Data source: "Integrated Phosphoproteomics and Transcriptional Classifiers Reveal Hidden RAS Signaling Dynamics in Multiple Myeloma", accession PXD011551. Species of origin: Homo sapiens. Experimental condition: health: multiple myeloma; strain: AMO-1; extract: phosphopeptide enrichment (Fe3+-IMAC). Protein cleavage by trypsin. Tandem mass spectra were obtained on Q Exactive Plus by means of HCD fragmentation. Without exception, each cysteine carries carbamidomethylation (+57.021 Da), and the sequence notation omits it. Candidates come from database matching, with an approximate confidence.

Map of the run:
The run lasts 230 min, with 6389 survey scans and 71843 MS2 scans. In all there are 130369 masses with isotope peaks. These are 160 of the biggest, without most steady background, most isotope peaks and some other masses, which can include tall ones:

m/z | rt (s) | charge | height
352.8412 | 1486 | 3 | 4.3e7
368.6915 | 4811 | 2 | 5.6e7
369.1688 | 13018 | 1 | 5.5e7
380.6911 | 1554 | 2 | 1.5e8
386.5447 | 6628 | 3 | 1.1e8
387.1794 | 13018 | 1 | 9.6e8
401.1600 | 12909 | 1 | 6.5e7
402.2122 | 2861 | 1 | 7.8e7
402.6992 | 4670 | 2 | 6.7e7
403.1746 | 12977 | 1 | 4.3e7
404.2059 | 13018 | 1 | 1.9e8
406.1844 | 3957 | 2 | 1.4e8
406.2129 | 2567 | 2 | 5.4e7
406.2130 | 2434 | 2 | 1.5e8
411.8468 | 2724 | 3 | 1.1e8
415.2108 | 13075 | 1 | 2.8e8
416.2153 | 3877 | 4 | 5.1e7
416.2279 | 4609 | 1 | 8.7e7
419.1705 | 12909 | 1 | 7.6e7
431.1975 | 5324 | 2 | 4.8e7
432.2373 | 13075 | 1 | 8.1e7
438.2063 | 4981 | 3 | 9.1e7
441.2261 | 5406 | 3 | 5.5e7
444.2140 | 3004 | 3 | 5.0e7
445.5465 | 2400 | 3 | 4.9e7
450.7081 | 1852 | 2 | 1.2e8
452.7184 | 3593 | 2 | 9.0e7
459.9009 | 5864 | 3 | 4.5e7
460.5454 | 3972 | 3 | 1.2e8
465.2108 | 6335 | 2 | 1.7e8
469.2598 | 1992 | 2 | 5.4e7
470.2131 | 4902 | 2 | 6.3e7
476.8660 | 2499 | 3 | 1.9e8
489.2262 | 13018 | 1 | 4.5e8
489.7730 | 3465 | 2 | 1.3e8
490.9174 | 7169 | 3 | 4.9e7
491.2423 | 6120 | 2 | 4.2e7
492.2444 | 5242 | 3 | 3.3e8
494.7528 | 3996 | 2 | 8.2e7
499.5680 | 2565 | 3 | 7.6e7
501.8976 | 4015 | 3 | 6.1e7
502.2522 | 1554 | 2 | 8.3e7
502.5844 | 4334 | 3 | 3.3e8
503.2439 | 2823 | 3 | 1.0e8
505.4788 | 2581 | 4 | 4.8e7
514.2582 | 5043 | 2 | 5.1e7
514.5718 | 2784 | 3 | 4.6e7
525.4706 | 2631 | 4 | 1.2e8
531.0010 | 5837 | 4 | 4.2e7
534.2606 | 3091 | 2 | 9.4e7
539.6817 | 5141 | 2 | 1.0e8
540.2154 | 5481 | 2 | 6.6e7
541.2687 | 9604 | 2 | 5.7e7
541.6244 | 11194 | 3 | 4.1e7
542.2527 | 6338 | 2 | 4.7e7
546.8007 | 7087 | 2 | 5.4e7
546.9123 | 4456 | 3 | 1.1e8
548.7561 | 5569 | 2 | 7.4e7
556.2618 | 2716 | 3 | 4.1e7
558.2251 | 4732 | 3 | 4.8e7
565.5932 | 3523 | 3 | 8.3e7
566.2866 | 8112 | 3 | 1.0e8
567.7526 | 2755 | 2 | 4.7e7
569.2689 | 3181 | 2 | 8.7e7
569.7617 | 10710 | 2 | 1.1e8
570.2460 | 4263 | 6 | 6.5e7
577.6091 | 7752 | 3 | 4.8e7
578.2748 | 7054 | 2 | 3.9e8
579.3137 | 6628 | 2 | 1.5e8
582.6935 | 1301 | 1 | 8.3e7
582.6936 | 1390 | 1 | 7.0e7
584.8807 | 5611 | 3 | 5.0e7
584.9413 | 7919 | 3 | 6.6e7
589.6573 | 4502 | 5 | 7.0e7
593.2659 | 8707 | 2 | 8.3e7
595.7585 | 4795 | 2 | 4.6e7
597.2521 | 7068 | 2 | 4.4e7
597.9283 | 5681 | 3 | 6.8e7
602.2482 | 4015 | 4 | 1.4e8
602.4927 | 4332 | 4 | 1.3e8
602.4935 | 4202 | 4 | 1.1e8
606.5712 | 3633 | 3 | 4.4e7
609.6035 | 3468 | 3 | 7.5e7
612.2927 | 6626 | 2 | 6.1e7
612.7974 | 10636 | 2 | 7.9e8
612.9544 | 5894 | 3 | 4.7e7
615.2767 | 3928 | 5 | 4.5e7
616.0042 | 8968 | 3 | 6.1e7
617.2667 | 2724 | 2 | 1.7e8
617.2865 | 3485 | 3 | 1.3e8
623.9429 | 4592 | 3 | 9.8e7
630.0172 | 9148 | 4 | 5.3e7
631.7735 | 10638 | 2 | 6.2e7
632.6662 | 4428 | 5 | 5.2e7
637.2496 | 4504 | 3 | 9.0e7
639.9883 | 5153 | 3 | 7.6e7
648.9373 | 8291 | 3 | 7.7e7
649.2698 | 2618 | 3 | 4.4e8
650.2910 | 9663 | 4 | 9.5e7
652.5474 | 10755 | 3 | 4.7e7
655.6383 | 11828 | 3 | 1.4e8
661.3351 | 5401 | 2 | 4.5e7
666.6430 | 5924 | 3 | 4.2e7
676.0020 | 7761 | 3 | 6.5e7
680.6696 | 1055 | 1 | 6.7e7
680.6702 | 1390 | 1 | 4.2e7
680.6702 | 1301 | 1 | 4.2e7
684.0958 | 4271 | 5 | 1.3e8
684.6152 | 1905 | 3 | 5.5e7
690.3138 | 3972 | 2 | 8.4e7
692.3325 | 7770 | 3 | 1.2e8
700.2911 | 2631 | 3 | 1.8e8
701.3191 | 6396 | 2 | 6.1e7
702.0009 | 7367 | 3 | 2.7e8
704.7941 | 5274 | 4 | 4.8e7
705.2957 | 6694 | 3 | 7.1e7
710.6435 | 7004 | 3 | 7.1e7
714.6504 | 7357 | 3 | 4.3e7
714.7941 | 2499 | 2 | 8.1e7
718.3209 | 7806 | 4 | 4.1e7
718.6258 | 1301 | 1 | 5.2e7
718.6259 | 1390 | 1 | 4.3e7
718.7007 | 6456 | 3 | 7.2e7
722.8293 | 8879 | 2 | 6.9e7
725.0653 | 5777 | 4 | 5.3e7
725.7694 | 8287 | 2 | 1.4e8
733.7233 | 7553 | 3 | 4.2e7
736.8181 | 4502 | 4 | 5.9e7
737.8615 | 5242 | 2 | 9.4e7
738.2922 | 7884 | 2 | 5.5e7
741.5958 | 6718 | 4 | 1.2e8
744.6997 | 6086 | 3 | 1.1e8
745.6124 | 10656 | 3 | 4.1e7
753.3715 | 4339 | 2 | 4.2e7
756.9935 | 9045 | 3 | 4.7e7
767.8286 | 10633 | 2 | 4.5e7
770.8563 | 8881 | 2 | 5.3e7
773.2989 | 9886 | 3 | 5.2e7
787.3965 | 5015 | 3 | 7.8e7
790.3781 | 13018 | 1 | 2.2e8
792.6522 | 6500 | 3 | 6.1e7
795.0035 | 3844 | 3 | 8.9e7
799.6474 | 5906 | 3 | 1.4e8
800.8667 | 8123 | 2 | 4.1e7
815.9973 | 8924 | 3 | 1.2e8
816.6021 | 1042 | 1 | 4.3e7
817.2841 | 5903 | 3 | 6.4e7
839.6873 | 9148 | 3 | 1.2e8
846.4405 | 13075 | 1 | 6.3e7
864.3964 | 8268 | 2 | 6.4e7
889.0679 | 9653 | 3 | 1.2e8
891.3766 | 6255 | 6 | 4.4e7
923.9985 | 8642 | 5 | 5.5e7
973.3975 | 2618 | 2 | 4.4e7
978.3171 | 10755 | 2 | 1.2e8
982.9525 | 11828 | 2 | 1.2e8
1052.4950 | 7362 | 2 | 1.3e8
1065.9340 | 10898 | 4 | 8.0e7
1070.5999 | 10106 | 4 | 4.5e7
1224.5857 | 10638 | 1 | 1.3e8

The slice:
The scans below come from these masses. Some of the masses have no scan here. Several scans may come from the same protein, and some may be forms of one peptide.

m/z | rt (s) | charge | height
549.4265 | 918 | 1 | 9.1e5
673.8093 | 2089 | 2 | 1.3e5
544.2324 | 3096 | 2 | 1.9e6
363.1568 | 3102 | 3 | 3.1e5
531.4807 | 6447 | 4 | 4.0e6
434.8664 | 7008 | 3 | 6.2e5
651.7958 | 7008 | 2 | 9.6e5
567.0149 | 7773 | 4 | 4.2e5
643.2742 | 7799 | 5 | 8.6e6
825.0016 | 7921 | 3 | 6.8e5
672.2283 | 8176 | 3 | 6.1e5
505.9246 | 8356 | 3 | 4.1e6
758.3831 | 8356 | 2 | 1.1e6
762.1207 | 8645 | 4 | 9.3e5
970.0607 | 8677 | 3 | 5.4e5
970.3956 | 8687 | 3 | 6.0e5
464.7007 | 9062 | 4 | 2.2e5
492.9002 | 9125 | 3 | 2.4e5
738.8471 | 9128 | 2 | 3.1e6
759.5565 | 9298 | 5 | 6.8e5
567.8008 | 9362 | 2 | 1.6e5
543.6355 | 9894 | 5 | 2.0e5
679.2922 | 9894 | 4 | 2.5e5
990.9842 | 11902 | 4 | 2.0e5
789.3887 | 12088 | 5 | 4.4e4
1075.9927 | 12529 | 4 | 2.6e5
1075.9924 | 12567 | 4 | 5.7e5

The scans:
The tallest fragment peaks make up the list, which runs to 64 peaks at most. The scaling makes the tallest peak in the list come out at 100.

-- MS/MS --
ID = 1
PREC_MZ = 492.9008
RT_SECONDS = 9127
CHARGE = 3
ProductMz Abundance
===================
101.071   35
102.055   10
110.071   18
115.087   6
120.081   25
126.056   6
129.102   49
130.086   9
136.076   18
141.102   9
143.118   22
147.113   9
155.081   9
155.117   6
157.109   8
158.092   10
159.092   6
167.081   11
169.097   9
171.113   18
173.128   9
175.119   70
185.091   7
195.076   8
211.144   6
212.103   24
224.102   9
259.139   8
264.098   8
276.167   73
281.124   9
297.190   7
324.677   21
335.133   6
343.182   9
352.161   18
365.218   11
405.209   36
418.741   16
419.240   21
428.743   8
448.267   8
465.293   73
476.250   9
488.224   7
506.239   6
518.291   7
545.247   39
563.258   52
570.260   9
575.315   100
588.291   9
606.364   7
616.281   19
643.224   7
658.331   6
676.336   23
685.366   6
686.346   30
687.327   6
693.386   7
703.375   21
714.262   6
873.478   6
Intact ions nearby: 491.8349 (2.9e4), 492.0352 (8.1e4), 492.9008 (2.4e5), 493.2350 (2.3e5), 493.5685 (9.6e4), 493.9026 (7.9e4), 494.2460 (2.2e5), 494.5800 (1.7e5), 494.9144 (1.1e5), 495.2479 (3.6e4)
Peak labels:
101.07 imm Q
102.06 imm E
141.10 int. PA-CO
143.12 int. GL-CO
155.08 int. GP
157.11 y1-H2O
158.09 y1-NH3
169.10 int. PA
171.11 int. GL
175.12 y1
212.10 b3
259.14 y2-NH3
276.17 y2
343.18 y6-H2O++
352.16 b5-H3PO4
405.21 y3
506.24 b7-H3PO4
518.29 y4
563.26 b8-H3PO4
575.32 y5
643.22 b8-H2O
676.34 b9-H3PO4
685.37 y6-H2O
686.35 y6-NH3
703.38 y6
873.48 y8
Sequence: GGPAS[Phospho]PGGLQGLETR
Conf.: 0.99
Source protein: Holliday junction recognition protein (HJURP, Q8NCD3)

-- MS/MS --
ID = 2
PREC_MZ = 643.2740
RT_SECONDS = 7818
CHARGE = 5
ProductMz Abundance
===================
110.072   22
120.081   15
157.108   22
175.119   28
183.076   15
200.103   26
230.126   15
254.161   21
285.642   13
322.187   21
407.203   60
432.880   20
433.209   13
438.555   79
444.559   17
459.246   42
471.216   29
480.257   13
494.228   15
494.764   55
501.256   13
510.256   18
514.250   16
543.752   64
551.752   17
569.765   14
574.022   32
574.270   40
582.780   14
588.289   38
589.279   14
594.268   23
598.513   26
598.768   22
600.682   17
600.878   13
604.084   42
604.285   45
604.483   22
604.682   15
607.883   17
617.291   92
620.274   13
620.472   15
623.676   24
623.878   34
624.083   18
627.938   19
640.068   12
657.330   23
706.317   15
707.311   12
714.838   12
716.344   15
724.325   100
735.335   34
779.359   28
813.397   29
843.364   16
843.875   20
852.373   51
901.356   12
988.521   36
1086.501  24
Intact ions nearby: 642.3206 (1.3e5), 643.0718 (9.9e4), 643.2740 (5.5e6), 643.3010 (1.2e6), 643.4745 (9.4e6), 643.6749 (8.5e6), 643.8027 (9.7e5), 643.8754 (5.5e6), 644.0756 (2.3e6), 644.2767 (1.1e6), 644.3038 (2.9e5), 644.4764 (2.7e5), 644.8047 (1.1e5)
Peak labels:
110.07 imm H
120.08 imm F
157.11 y1-H2O
175.12 y1
230.13 y3++
254.16 b2
285.64 y4-H2O++
322.19 y2
407.20 y6++
459.25 y3
471.22 y10+++
480.26 b4
514.25 b8++
574.27 b9-NH3++
582.78 b9++
588.29 y4
617.29 b10-H3PO4++
623.68 p-H3PO4^5
623.88 p-H3PO4^5 isotope
624.08 p-H3PO4^5 2nd isotope
627.94 y14+++
657.33 y10-H3PO4++
706.32 y10++
714.84 y11-H3PO4++
716.34 y5
724.33 b6
779.36 y12-H3PO4++
813.40 y6
852.37 b14-H3PO4++
901.36 b14++
Sequence: RPPEEDFRHS[Phospho]PEEDFRQS[Phospho]PQEHFR
Conf.: 0.99
Source protein: RNA-binding protein 12B (RBM12B, Q8IXT5)

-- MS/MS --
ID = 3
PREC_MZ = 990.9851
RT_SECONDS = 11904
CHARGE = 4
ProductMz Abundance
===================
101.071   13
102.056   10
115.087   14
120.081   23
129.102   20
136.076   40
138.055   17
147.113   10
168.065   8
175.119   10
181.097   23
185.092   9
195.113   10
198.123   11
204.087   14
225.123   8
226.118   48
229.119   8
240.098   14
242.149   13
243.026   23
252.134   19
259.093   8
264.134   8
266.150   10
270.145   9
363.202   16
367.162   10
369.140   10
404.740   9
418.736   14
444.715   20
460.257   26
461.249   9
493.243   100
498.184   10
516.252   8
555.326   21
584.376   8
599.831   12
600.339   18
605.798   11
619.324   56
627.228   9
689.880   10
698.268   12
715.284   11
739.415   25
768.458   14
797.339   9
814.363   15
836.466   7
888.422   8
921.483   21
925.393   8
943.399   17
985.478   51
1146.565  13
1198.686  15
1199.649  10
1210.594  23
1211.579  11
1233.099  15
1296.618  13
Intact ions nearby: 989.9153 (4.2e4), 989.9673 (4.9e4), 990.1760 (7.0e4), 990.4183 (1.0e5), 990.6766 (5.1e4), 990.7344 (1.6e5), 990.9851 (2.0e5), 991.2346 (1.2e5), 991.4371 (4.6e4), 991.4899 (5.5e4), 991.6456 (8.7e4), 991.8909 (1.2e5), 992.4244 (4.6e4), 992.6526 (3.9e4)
Peak labels:
101.07 a1
102.06 imm E
175.12 y1
240.10 b2-NH3
252.13 int. PPG
266.15 int. PPA
270.15 int. APT
363.20 int. PPPA
367.16 int. PPGD
369.14 b3-NH3
444.72 y8++
460.26 int. PPPPA
493.24 y9++
498.18 b4-NH3
555.33 y5-CH4SO
605.80 y11++
619.32 y5
627.23 b5-NH3
698.27 b6-NH3
715.28 b6
814.36 b7
888.42 y8
921.48 y9-CH4SO
925.39 b8-H2O
943.40 b8
985.48 y9
1210.59 y11
Sequence: QQEEEAVELQPPPPAPLS[Phospho]PPPPAPTAPQPPGDPLM[Oxidation]SR isolated at M+2
Conf.: 0.55
Source protein: Phostensin (PPP1R18, Q6NYC8), if the peptide is right

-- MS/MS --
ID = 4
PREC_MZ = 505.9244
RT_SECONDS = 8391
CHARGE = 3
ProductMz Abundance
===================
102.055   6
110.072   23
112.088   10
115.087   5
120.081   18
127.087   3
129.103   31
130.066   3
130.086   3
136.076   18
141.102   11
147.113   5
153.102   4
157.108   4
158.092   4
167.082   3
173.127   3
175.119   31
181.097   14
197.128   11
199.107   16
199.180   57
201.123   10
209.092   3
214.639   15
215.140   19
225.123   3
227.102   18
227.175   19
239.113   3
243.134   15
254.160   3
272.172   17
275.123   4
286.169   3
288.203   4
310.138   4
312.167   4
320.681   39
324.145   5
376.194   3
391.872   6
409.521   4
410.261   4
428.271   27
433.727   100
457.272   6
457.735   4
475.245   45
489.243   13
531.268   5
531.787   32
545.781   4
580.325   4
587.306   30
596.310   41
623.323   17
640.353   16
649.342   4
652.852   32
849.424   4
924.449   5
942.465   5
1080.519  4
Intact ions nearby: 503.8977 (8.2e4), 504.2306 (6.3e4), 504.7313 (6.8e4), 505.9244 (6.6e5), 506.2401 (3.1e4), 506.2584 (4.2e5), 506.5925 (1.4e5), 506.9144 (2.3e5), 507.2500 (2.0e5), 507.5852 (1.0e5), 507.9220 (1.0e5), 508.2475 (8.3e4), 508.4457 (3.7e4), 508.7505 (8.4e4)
Peak labels:
102.06 imm E
112.09 imm R-NH3
157.11 y1-H2O
158.09 y1-NH3
175.12 y1
199.11 int. PE-CO
199.18 a2
209.09 int. PE-H2O
214.64 y3++
215.14 int. LE-CO
225.12 int. LE-H2O
227.10 int. PE
227.18 b2
243.13 int. LE
254.16 y2-H2O
272.17 y2
312.17 y5-NH3++
320.68 y5++
376.19 y6-H2O++
410.26 y3-H2O
428.27 y3
433.73 y7++
475.25 y8-H3PO4++
531.79 y9-H3PO4++
596.31 y10-H3PO4++
623.32 y5-NH3
640.35 y5
652.85 y11-H3PO4++
849.42 y7-NH3
Sequence: ILELT[Phospho]PEPDRPR
Conf.: 0.99
Source protein: Cyclin-dependent kinase 13 (CDK13, Q14004)

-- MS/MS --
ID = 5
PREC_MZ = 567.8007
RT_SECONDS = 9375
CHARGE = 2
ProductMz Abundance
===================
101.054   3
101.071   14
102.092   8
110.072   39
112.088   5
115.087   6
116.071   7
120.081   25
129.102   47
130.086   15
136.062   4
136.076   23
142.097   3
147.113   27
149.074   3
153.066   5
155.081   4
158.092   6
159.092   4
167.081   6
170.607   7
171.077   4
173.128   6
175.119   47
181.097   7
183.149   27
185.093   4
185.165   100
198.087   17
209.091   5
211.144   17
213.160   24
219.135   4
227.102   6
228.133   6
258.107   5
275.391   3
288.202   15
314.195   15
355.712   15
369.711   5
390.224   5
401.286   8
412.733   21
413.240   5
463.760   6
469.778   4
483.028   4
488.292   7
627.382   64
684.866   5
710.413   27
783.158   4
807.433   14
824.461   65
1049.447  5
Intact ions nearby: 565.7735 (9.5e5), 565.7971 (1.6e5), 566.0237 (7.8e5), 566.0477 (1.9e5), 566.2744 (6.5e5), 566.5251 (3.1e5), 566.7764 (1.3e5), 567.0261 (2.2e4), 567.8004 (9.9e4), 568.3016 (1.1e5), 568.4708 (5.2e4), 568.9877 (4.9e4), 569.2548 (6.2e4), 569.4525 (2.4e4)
Peak labels:
112.09 imm R-NH3
158.09 y1-NH3
175.12 y1
185.17 a2
209.09 int. PE-H2O
213.16 b2
227.10 int. PE
228.13 int. IN
288.20 y2
314.20 y5++
355.71 y6-H3PO4++
401.29 y3
412.73 y7-H3PO4++
627.38 y5
710.41 y6-H3PO4
824.46 y7-H3PO4
Sequence: VINT[Phospho]PEILR
Conf.: 0.99
Source protein: Disintegrin and metalloproteinase domain-containing protein 19 (ADAM19, Q9H013)

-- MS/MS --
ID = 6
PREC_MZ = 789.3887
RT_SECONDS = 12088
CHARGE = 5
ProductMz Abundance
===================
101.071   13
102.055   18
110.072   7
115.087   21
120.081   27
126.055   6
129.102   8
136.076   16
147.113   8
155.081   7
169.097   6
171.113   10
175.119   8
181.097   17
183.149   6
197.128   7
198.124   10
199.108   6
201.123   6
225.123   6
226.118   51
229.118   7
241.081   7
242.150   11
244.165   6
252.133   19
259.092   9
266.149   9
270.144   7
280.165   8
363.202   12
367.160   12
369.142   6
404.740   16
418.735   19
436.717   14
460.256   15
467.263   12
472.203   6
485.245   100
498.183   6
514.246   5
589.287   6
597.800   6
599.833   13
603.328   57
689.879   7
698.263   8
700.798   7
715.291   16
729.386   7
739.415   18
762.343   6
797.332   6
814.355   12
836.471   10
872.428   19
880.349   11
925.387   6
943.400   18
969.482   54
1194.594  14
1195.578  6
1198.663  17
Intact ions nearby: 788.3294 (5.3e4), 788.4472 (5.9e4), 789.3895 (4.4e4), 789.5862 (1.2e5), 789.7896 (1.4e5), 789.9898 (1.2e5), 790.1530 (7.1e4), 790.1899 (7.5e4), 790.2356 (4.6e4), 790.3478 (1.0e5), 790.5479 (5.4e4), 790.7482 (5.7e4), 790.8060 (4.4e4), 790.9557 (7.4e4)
Peak labels:
101.07 a1
102.06 imm E
155.08 int. PG
169.10 int. PA
171.11 int. AV
175.12 y1
181.10 int. PT-H2O
198.12 int. QP-CO
199.11 int. PT
201.12 int. VE-CO
226.12 int. QP
229.12 int. VE
241.08 int. EE-H2O
242.15 int. LQ
252.13 int. PPG
259.09 int. EE
266.15 int. PPA
270.14 int. APT
363.20 int. PPPA
367.16 int. PPGD
369.14 b3-NH3
436.72 y8++
460.26 int. PPPPA
485.25 y9++
498.18 b4-NH3
589.29 y11-NH3++
597.80 y11++
603.33 y5
698.26 b6-NH3
715.29 b6
797.33 b7-NH3
814.36 b7
872.43 y8
925.39 b8-H2O
943.40 b8
969.48 y9
1194.59 y11
Sequence: QQEEEAVELQPPPPAPLS[Phospho]PPPPAPTAPQPPGDPLMSR
Conf.: 0.55
Source protein: Phostensin (PPP1R18, Q6NYC8), if the peptide is right

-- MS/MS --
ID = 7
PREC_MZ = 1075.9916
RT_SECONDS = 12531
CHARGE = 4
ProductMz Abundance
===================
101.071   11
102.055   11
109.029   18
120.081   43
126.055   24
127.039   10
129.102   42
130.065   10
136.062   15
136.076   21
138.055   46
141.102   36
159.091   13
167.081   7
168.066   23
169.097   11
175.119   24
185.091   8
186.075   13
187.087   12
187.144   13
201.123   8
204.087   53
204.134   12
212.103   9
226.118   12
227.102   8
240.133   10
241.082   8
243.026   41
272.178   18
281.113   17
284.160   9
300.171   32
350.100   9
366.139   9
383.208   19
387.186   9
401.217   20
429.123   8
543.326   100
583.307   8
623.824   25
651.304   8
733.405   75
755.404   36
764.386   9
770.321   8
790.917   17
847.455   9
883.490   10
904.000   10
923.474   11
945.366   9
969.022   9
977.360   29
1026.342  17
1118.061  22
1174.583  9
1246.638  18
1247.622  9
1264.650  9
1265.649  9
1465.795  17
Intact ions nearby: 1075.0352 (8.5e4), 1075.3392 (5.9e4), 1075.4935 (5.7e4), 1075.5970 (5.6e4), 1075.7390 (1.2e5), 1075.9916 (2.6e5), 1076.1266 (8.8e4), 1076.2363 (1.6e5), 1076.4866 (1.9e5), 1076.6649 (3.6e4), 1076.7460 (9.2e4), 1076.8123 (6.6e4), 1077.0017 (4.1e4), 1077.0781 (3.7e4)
Peak labels:
102.06 imm E
159.09 imm W
175.12 y1
272.18 a2
300.17 b2
383.21 b3-H2O
401.22 b3
543.33 y5
583.31 int. PEDLK
733.41 y13++
755.40 y7
790.92 y14++
847.46 y15++
883.49 y8
904.00 y16++
1118.06 y20-H3PO4++
1465.80 y13
Sequence: LWTLSANDM[Oxidation]EDDSMDLIDS[Phospho]DELLDPEDLKKPDPASLR isolated at M+2
Conf.: 0.45
Could also be: LWTLSANDMEDDSM[Oxidation]DLIDS[Phospho]DELLDPEDLKKPDPASLR isolated at M+2 [0.40]
These differ only in where the modification sits.
Source protein: Anamorsin (CIAPIN1, Q6FI81), if the peptide is right

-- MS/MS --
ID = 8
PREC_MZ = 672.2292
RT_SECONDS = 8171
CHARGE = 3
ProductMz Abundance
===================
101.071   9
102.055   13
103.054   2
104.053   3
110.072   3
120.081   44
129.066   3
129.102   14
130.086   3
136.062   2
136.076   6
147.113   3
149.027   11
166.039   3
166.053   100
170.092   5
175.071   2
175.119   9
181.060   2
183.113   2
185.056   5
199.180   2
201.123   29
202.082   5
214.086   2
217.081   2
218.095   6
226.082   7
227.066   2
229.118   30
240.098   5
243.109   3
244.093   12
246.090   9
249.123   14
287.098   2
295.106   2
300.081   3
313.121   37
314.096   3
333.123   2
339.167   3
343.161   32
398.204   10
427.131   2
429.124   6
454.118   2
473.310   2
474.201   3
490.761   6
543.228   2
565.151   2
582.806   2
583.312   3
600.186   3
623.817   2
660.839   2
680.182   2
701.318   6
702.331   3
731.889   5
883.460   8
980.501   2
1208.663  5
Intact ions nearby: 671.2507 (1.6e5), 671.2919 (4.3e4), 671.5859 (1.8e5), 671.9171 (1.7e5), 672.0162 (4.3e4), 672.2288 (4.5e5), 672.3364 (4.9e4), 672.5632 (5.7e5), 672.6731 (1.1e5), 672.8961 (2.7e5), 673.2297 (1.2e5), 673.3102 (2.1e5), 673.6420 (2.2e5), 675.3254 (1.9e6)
Peak labels:
101.07 imm Q
102.06 imm E
104.05 imm M
120.08 imm F
166.05 y1
175.07 int. SS
201.12 a2
202.08 int. SN
218.10 int. NM-CO
226.08 int. EN-H2O
229.12 b2
243.11 int. NQ
244.09 int. EN
246.09 int. NM
249.12 y2-CH4SO
287.10 int. DGN
313.12 y2
333.12 int. NMS
343.16 b3
474.20 b4
543.23 b5-H2O
Sequence: VENMSSNQDGNDS[Phospho]DEFM[Oxidation]
Conf.: 0.70
Could also be: VENMSS[Phospho]NQDGNDSDEFM[Oxidation] [0.10]; VENMS[Phospho]SNQDGNDSDEFM[Oxidation] [0.10]
These differ only in where the modification sits.
Source protein: Coiled-coil domain-containing protein 25 (CCDC25, Q86WR0)

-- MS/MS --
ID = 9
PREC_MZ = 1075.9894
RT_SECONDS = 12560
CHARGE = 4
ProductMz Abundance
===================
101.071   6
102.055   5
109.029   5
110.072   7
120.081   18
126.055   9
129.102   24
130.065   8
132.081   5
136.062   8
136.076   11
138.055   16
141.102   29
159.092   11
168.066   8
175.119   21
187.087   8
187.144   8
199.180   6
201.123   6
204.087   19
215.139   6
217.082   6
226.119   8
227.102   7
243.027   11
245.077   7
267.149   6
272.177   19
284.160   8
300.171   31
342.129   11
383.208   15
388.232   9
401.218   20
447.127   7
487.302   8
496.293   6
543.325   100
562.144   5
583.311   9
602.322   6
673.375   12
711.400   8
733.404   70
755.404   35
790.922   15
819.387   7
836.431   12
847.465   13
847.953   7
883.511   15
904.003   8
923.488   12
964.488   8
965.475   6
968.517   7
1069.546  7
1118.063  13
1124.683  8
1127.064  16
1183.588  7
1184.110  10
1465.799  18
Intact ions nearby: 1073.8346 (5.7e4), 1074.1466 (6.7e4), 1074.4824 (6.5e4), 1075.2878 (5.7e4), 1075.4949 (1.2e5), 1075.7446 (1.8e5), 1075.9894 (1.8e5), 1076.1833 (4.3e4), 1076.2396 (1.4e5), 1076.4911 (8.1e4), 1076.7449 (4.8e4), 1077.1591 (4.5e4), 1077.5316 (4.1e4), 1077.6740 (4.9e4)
Peak labels:
102.06 imm E
159.09 imm W
175.12 y1
187.14 int. TL-CO
201.12 int. LS
215.14 int. TL
217.08 int. ED-CO
227.10 int. PE
245.08 int. ED
272.18 a2
300.17 b2
342.13 int. DPE
383.21 b3-H2O
401.22 b3
496.29 b4-H2O
543.33 y5
583.31 int. PEDLK
711.40 int. PEDLKK
733.40 y13++
755.40 y7
790.92 y14++
847.47 y15++
904.00 y16++
968.52 y17++
1069.55 y19++
1118.06 y20-H2O++
1124.68 y10
1127.06 y20++
1465.80 y13
Sequence: LWTLSANDM[Oxidation]EDDS[Phospho]MDLIDSDELLDPEDLKKPDPASLR isolated at M+2
Conf.: 0.35
Could also be: LWTLSANDMEDDS[Phospho]M[Oxidation]DLIDSDELLDPEDLKKPDPASLR isolated at M+2 [0.30]; LWTLS[Phospho]ANDM[Oxidation]EDDSMDLIDSDELLDPEDLKKPDPASLR isolated at M+2 [0.20]
These differ only in where the modification sits.
Source protein: Anamorsin (CIAPIN1, Q6FI81)

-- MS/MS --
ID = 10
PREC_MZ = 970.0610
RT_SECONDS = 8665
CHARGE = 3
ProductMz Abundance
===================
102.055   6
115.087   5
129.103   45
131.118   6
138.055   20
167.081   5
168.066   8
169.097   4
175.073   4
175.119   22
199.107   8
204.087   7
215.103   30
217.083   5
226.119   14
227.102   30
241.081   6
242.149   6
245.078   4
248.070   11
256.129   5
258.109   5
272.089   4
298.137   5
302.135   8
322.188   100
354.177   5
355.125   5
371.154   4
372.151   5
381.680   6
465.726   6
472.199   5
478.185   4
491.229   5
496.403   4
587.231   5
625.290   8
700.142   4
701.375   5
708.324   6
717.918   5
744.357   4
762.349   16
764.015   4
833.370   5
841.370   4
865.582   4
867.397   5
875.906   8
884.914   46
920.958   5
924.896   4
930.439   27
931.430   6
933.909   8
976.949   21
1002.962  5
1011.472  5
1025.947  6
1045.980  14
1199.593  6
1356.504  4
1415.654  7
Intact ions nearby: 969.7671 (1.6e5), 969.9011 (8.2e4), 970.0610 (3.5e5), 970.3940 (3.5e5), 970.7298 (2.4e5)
Peak labels:
102.06 imm E
169.10 int. PA
175.07 int. SS
175.12 y1
215.10 b2
217.08 int. SE
226.12 int. PQ
302.14 b3
322.19 y2
354.18 int. PQQ
371.15 b4-H2O
381.68 y6++
465.73 y8++
587.23 b6-NH3
625.29 y5
762.35 y6
884.91 y16-H3PO4++
924.90 y16-H2O++
930.44 y8
933.91 y16++
1025.95 y18++
1415.65 y13-H3PO4
Sequence: VDSSTNSS[Phospho]PSPQQSESLS[Phospho]PAHTSDFR
Conf.: 0.45
Could also be: VDSSTNSS[Phospho]PSPQQSES[Phospho]LSPAHTSDFR [0.20]; VDSSTNS[Phospho]SPSPQQSESLS[Phospho]PAHTSDFR [0.10]
These differ only in where the modification sits.
Source protein: B-cell CLL/lymphoma 7 protein family member B (BCL7B, Q9BQE9), if the peptide is right

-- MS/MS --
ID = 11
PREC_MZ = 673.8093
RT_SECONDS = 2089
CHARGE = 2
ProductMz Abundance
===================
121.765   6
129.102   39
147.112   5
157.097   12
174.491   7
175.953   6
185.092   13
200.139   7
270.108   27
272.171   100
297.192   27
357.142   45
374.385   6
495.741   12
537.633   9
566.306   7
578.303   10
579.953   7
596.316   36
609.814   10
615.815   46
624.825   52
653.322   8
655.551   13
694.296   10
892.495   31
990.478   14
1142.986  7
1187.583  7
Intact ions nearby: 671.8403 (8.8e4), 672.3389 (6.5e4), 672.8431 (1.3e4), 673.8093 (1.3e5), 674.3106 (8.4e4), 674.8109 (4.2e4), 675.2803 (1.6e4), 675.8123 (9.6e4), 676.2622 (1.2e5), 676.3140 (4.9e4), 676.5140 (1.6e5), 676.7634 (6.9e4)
Peak labels:
157.10 a2
185.09 b2
200.14 int. AK
270.11 int. PGD
272.17 y2
297.19 int. PAK
357.14 b4
495.74 y9++
596.32 y6-H3PO4
624.83 p-H3PO4++
653.32 b7
694.30 y6
892.50 y9-H3PO4
990.48 y9
Sequence: SPGDPAKPASS[Phospho]PR
Conf.: 0.85
Source protein: Holliday junction recognition protein (HJURP, Q8NCD3)

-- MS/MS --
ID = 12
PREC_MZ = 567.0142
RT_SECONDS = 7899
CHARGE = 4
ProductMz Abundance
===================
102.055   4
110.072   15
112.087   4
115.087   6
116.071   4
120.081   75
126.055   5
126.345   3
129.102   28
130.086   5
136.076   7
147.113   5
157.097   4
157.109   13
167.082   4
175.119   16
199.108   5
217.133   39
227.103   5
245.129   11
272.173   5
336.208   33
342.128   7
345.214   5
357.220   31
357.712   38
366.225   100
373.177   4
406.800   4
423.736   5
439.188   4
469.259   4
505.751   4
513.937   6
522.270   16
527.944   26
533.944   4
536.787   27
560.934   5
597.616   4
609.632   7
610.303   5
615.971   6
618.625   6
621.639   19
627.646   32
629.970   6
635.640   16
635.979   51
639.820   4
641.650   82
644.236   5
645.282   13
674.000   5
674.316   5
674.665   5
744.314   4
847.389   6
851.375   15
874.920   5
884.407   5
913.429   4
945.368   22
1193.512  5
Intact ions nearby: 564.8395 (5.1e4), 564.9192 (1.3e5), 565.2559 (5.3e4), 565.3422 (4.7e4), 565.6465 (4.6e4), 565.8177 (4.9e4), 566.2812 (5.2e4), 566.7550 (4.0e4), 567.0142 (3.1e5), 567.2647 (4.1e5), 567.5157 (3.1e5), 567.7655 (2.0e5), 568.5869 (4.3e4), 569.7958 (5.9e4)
Peak labels:
102.06 imm E
110.07 imm H
112.09 imm R-NH3
120.08 imm F
157.11 y1-H2O
175.12 y1
217.13 a2
245.13 b2
272.17 y2
342.13 int. PED
357.71 y5-NH3++
366.23 y5++
423.74 y6++
536.79 y8++
639.82 y10-H3PO4++
674.32 y15+++
Sequence: FPPEDFRHS[Phospho]PEDFRRPR
Conf.: 0.99
Source protein: RNA-binding protein 12B (RBM12B, Q8IXT5)

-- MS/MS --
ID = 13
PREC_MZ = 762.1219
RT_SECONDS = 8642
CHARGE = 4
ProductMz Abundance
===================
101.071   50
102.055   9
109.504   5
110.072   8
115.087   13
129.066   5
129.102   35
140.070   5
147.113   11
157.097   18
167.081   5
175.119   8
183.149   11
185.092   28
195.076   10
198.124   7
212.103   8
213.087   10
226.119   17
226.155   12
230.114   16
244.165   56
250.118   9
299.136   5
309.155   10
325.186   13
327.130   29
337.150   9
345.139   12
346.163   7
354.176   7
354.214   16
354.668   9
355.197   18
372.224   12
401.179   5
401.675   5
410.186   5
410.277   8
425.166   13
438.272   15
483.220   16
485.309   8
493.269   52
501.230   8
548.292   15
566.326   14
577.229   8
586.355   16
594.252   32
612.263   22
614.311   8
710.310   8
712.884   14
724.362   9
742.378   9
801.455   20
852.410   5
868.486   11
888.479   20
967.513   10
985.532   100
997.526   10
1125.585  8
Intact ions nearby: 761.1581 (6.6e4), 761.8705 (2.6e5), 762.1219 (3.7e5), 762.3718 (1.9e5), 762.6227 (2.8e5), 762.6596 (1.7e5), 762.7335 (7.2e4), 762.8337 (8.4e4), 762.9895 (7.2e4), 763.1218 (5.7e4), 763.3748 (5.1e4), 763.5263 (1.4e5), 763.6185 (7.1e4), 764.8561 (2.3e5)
Peak labels:
101.07 a1
102.06 imm E
129.10 y1-H2O
147.11 y1
157.10 int. PS-CO
167.08 int. PS-H2O
185.09 int. PS
198.12 int. PQ-CO
212.10 b2-H2O
213.09 b2-NH3
226.12 int. PQ
226.16 y2-H2O
230.11 b2
244.17 y2
325.19 int. PLGG
327.13 b3-H2O
345.14 b3
354.18 int. PQQ
354.21 y3-H2O
355.20 y3-NH3
372.22 y3
425.17 b4-NH3
438.27 int. PLGGI
483.22 int. PQQE
485.31 y4
493.27 y9++
501.23 int. PSSQT
548.29 y10-H2O++
566.33 int. PLGGIQ
586.36 y5
612.26 b6-H3PO4
614.31 int. PSSQTI
801.46 y7
888.48 y8
967.51 y9-H2O
985.53 y9
Sequence: QTDPST[Phospho]PQQESSKPLGGIQPSSQTIQPK isolated at M+1
Conf.: 0.60
Could also be: QTDPS[Phospho]TPQQESSKPLGGIQPSSQTIQPK isolated at M+1 [0.15]; QTDPSTPQQES[Phospho]SKPLGGIQPSSQTIQPK isolated at M+1 [0.05]; QTDPSTPQQESS[Phospho]KPLGGIQPSSQTIQPK isolated at M+1 [0.05]
These differ only in where the modification sits.
Source protein: Cyclin-dependent kinase 13 (CDK13, Q14004)

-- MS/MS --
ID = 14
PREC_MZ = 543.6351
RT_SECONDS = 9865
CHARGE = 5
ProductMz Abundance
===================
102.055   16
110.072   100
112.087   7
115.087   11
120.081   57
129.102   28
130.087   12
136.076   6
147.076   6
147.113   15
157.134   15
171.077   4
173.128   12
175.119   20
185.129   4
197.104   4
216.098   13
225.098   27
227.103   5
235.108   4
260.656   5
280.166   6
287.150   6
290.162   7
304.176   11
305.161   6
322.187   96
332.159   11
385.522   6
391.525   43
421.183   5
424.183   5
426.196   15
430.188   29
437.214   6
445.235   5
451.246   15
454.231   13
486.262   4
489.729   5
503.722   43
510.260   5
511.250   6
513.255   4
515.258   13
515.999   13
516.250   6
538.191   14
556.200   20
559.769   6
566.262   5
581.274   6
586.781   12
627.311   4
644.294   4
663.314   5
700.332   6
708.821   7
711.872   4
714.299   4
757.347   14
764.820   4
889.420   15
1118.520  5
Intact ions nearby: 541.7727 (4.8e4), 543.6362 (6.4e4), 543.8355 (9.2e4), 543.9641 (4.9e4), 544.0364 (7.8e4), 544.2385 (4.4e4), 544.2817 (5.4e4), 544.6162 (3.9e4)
Peak labels:
102.06 imm E
110.07 imm H
112.09 imm R-NH3
120.08 imm F
175.12 y1
197.10 a2
225.10 b2
227.10 int. PE
304.18 y2-H2O
305.16 y2-NH3
322.19 y2
332.16 y5++
421.18 b7-H2O++
424.18 y9+++
430.19 b7++
437.21 y3
451.25 int. FRF
503.72 b8++
513.26 y8-H3PO4++
538.19 b5-H2O
556.20 b5
566.26 y4
586.78 y9-H3PO4++
644.29 y10-H3PO4++
663.31 y5
708.82 y11-H3PO4++
714.30 b12-NH3++
757.35 y12-H3PO4++
Sequence: HSSEDFRFPPEDFRHS[Phospho]PEDFR
Conf.: 0.99
Source protein: RNA-binding protein 12B (RBM12B, Q8IXT5)

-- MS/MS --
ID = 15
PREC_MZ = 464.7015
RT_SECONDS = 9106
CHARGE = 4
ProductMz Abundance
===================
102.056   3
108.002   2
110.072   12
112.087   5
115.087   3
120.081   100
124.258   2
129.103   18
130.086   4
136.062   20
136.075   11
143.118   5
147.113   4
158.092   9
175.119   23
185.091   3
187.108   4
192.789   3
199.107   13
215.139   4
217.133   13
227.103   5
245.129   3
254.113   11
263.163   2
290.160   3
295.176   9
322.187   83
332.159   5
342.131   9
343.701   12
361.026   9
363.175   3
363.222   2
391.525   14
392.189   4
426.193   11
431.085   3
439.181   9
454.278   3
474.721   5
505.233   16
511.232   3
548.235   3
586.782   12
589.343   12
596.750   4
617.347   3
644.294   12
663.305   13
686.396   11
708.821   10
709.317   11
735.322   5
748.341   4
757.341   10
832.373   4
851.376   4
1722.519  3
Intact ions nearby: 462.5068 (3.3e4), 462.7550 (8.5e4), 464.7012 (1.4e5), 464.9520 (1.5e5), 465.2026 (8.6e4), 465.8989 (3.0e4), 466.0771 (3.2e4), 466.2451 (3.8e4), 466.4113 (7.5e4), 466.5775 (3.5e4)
Compared with scan 12, this peptide measures about 409.25 Da lighter. Recurring here: that scan's b2 and y1. Shifted by that mass, divided by the ion's charge: that scan's y8++ to 332.16 (y5++ here).
Peak labels:
102.06 imm E
110.07 imm H
112.09 imm R-NH3
120.08 imm F
158.09 y1-NH3
175.12 y1
199.11 int. PE-CO
217.13 a2
227.10 int. PE
245.13 b2
322.19 y2
332.16 y5++
342.13 int. PED
439.18 int. PPED
505.23 b8-NH3++
586.78 y9-H3PO4++
644.29 y10-H3PO4++
663.31 y5
708.82 y11-H3PO4++
709.32 y11-H3PO4++ isotope
757.34 y12-H3PO4++
Sequence: FPPEDFRHS[Phospho]PEDFR
Conf.: 0.99
Source protein: RNA-binding protein 12B (RBM12B, Q8IXT5)

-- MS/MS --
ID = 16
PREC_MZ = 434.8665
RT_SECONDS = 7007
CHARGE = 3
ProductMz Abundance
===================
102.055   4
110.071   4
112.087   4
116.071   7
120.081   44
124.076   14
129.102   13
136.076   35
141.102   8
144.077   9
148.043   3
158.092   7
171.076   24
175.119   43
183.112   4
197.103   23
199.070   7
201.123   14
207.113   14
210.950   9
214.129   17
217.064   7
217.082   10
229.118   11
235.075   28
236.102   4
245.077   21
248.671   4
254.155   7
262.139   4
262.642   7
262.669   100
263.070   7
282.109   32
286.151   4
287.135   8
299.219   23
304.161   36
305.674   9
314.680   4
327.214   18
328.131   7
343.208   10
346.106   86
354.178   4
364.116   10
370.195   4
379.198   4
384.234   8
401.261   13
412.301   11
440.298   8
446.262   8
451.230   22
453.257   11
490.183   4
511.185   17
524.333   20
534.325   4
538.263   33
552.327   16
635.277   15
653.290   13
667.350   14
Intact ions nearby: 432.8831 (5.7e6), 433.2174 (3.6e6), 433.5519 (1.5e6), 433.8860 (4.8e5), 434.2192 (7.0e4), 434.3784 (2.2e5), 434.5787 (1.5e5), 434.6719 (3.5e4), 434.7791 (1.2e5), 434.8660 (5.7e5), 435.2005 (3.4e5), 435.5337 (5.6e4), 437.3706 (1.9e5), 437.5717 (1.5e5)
Peak labels:
102.06 imm E
112.09 imm R-NH3
120.08 imm F
158.09 y1-NH3
175.12 y1
197.10 b2-NH3
214.13 b2
286.15 y2-H2O
287.14 y2-NH3
299.22 a3
304.16 y2
327.21 b3
384.23 b4
451.23 y3
453.26 b5-H3PO4
538.26 y4
552.33 b6-H3PO4
635.28 y5-H2O
653.29 y5
667.35 b7-H3PO4
Sequence: GRLGS[Phospho]VDSFER
Conf.: 0.99
Source protein: TBC1 domain family member 4 (TBC1D4, O60343)

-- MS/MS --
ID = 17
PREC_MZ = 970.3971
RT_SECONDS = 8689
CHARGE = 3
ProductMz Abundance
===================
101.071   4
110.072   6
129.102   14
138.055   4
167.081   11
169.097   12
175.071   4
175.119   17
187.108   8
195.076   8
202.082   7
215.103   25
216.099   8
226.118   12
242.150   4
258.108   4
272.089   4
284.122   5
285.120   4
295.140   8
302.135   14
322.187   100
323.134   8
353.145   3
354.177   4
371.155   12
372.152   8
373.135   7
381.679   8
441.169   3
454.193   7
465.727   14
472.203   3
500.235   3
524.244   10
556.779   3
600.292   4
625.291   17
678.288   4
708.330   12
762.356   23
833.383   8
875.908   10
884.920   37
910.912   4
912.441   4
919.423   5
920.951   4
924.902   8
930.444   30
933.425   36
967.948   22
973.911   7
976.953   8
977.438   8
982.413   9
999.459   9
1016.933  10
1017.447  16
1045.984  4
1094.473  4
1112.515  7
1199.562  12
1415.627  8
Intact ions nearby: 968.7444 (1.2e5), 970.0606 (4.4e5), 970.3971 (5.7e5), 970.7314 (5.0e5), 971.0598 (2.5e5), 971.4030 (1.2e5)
Peak labels:
101.07 imm Q
110.07 imm H
169.10 int. PA
175.07 int. SS
175.12 y1
187.11 a2
202.08 int. NS
215.10 b2
216.10 int. TN
226.12 int. PQ
284.12 b3-H2O
302.14 b3
322.19 y2
354.18 int. PQQ
371.16 b4-H2O
381.68 y6++
465.73 y8++
472.20 b5-H2O
500.24 y9-H3PO4++
524.24 y4
556.78 y10-H3PO4++
600.29 y11-H3PO4++
625.29 y5
708.33 y13-H3PO4++
762.36 y6
833.38 y7
884.92 y16-H3PO4++
912.44 y8-H2O
924.90 y16-H2O++
930.44 y8
976.95 y18-H3PO4++
977.44 y17++
999.46 y9-H3PO4
1016.93 y18-H2O++
1017.45 y18-NH3++
1199.56 y11-H3PO4
Sequence: VDSSTNSS[Phospho]PSPQQSESLS[Phospho]PAHTSDFR isolated at M+1
Conf.: 0.45
Could also be: VDSSTNS[Phospho]SPSPQQSESLS[Phospho]PAHTSDFR isolated at M+1 [0.20]; VDSSTNSSPS[Phospho]PQQSESLS[Phospho]PAHTSDFR isolated at M+1 [0.20]
These differ only in where the modification sits.
Source protein: B-cell CLL/lymphoma 7 protein family member B (BCL7B, Q9BQE9)

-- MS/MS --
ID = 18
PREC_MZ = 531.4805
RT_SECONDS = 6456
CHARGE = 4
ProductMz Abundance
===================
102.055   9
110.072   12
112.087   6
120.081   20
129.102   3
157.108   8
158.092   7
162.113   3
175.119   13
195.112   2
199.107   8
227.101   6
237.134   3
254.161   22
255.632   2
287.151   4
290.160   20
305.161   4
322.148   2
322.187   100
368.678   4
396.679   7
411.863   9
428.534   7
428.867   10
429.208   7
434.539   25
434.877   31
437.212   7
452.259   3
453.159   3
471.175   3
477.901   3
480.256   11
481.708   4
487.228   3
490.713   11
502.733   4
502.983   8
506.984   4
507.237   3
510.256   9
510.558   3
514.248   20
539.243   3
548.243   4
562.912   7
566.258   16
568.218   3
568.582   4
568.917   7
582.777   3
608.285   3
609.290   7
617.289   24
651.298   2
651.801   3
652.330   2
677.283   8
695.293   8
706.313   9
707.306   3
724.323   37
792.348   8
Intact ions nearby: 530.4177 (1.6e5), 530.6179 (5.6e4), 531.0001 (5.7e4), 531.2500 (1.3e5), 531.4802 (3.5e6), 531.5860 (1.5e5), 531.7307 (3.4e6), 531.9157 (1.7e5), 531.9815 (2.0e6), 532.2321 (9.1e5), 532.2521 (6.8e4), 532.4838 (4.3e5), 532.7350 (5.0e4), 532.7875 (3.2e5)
Relative to scan 2, the neutral mass is about 1089.44 Da lighter. Shared peaks include that scan's b2, b4, b6, b8++, b9++, y1 and y2.
Peak labels:
102.06 imm E
110.07 imm H
112.09 imm R-NH3
120.08 imm F
157.11 y1-H2O
158.09 y1-NH3
175.12 y1
195.11 int. PP
199.11 int. PE-CO
227.10 int. PE
237.13 b2-NH3
254.16 b2
305.16 y2-NH3
322.19 y2
396.68 y6++
437.21 y3
452.26 a4
471.18 y7-H2O++
480.26 b4
506.98 p-H3PO4++++
507.24 p-H3PO4++++ isotope
514.25 b8++
548.24 y4-H2O
566.26 y4
582.78 b9++
609.29 b5
617.29 b10-H3PO4++
651.30 y10-H3PO4++
651.80 y10-H3PO4++ isotope
677.28 y5-H2O
695.29 y5
706.31 b6-H2O
707.31 b6-NH3
724.32 b6
792.35 y6
Sequence: RPPEEDFRHS[Phospho]PEEDFR
Conf.: 0.99
Source protein: RNA-binding protein 12B (RBM12B, Q8IXT5)

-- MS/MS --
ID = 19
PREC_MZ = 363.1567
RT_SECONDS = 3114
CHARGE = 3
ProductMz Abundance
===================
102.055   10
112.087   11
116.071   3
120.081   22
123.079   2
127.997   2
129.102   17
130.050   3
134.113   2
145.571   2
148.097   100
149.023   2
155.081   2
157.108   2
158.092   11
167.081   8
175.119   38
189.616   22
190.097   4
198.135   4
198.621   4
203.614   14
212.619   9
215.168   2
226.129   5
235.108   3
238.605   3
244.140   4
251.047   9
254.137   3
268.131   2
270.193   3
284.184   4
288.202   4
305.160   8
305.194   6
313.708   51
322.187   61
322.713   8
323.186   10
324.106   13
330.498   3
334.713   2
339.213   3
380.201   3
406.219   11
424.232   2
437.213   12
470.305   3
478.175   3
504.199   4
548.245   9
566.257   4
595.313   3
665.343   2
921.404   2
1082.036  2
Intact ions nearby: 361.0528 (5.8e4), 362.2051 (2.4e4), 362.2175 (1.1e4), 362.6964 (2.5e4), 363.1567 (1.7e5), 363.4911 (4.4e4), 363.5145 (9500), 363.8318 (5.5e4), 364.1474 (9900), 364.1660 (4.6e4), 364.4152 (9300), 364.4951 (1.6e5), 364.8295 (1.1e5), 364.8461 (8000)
Peak labels:
102.06 imm E
112.09 imm R-NH3
120.08 imm F
157.11 y1-H2O
158.09 y1-NH3
175.12 y1
212.62 b4-H3PO4++
226.13 b2-H3PO4
305.16 y2-NH3
322.19 y2
323.19 b3-H3PO4
324.11 b2
330.50 p-H3PO4+++
424.23 b4-H3PO4
437.21 y3
504.20 b4-H2O
548.25 y4-H2O
566.26 y4
Sequence: RS[Phospho]PTEDFR
Conf.: 0.95
Source protein: RNA-binding protein 12B (RBM12B, Q8IXT5)

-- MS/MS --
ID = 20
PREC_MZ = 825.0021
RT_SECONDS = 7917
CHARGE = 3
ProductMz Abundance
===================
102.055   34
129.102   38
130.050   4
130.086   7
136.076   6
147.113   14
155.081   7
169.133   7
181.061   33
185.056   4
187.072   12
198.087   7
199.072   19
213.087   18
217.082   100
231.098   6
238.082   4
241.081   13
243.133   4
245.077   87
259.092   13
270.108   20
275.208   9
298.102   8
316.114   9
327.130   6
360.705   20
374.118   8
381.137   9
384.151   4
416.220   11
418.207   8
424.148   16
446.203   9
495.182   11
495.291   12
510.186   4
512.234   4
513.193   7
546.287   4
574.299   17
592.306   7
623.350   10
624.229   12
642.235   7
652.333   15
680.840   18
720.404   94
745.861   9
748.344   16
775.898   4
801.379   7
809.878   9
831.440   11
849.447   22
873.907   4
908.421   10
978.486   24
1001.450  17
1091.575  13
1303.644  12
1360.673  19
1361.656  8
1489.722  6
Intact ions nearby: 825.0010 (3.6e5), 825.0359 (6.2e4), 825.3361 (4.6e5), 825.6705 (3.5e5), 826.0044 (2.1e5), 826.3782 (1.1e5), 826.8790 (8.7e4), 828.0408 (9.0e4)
Peak labels:
102.06 imm E
129.10 y1-H2O
130.09 y1-NH3
136.08 imm Y
147.11 y1
155.08 int. GP
187.07 int. EG
213.09 int. PD
217.08 a2
231.10 int. EE-CO
241.08 int. EE-H2O
243.13 int. LE
245.08 b2
259.09 int. EE
270.11 int. GPD
275.21 y2
298.10 int. EEG-H2O
316.11 int. EEG
360.71 y7++
374.12 b3
416.22 y8-H2O++
446.20 int. PGAGY
495.29 y4
546.29 y10++
574.30 int. PGAGYK
623.35 y6
652.33 y12++
680.84 y13++
720.40 y7
801.38 y15-NH3++
809.88 y15++
831.44 y8-H2O
849.45 y8
873.91 y17++
908.42 y18-H3PO4++
978.49 y9
1001.45 y20-H3PO4++
1091.58 y10
1303.64 y12
1360.67 y13
1489.72 y14
Sequence: DEEGES[Phospho]GAEEGPDLEEPGAGYKK
Conf.: 0.99
Source protein: Histone deacetylase 5 (HDAC5, Q9UQL6)

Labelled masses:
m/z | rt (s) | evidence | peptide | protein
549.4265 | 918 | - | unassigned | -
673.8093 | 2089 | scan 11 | SPGDPAKPASS[Phospho]PR | HJURP
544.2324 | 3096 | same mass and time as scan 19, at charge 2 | RS[Phospho]PTEDFR | RBM12B
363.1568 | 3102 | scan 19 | RS[Phospho]PTEDFR | RBM12B
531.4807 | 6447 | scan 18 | RPPEEDFRHS[Phospho]PEEDFR | RBM12B
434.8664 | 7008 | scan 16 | GRLGS[Phospho]VDSFER | TBC1D4
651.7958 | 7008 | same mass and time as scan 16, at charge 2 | GRLGS[Phospho]VDSFER | TBC1D4
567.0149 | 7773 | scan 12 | FPPEDFRHS[Phospho]PEDFRRPR | RBM12B
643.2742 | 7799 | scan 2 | RPPEEDFRHS[Phospho]PEEDFRQS[Phospho]PQEHFR | RBM12B
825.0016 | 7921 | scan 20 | DEEGES[Phospho]GAEEGPDLEEPGAGYKK | HDAC5
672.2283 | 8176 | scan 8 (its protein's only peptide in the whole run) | VENMSSNQDGNDS[Phospho]DEFM[Oxidation] (site uncertain) | CCDC25 (rests on one peptide)
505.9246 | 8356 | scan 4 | ILELT[Phospho]PEPDRPR | CDK13
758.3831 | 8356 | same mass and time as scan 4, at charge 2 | ILELT[Phospho]PEPDRPR | CDK13
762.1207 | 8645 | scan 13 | QTDPST[Phospho]PQQESSKPLGGIQPSSQTIQPK isolated at M+1 (site uncertain) | CDK13
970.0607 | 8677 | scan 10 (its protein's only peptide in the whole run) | VDSSTNSS[Phospho]PSPQQSESLS[Phospho]PAHTSDFR (only a guess) | BCL7B, if the peptide is right (rests on one peptide)
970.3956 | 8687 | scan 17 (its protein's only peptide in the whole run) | VDSSTNSS[Phospho]PSPQQSESLS[Phospho]PAHTSDFR isolated at M+1 (site uncertain) | BCL7B (rests on one peptide)
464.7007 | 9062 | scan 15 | FPPEDFRHS[Phospho]PEDFR | RBM12B
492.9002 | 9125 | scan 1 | GGPAS[Phospho]PGGLQGLETR | HJURP
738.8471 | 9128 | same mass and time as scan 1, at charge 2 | GGPAS[Phospho]PGGLQGLETR | HJURP
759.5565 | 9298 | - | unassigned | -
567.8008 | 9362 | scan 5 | VINT[Phospho]PEILR | ADAM19
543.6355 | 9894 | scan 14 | HSSEDFRFPPEDFRHS[Phospho]PEDFR | RBM12B
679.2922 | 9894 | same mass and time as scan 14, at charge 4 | HSSEDFRFPPEDFRHS[Phospho]PEDFR | RBM12B
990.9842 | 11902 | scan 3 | QQEEEAVELQPPPPAPLS[Phospho]PPPPAPTAPQPPGDPLM[Oxidation]SR isolated at M+2 (uncertain) | PPP1R18, if the peptide is right
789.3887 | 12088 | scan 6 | QQEEEAVELQPPPPAPLS[Phospho]PPPPAPTAPQPPGDPLMSR (uncertain) | PPP1R18, if the peptide is right
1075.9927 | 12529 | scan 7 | LWTLSANDM[Oxidation]EDDSMDLIDS[Phospho]DELLDPEDLKKPDPASLR isolated at M+2 (only a guess) | CIAPIN1, if the peptide is right
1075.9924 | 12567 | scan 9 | LWTLSANDM[Oxidation]EDDS[Phospho]MDLIDSDELLDPEDLKKPDPASLR isolated at M+2 (site uncertain) | CIAPIN1

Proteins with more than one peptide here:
- Scans 1 and 11: 2 peptides of Holliday junction recognition protein (HJURP, Q8NCD3). These scans cover residues 201-213 and 469-483 of its 748 residues.
- Scans 2, 12, 14, 15, 18 and 19: 6 peptides of RNA-binding protein 12B (RBM12B, Q8IXT5). These scans cover residues 560-583, 637-644 and 701-724 of its 1001 residues.
- Scans 4 and 13: 2 peptides of Cyclin-dependent kinase 13 (CDK13, Q14004). These scans cover residues 1142-1169 and 1242-1253 of its 1512 residues.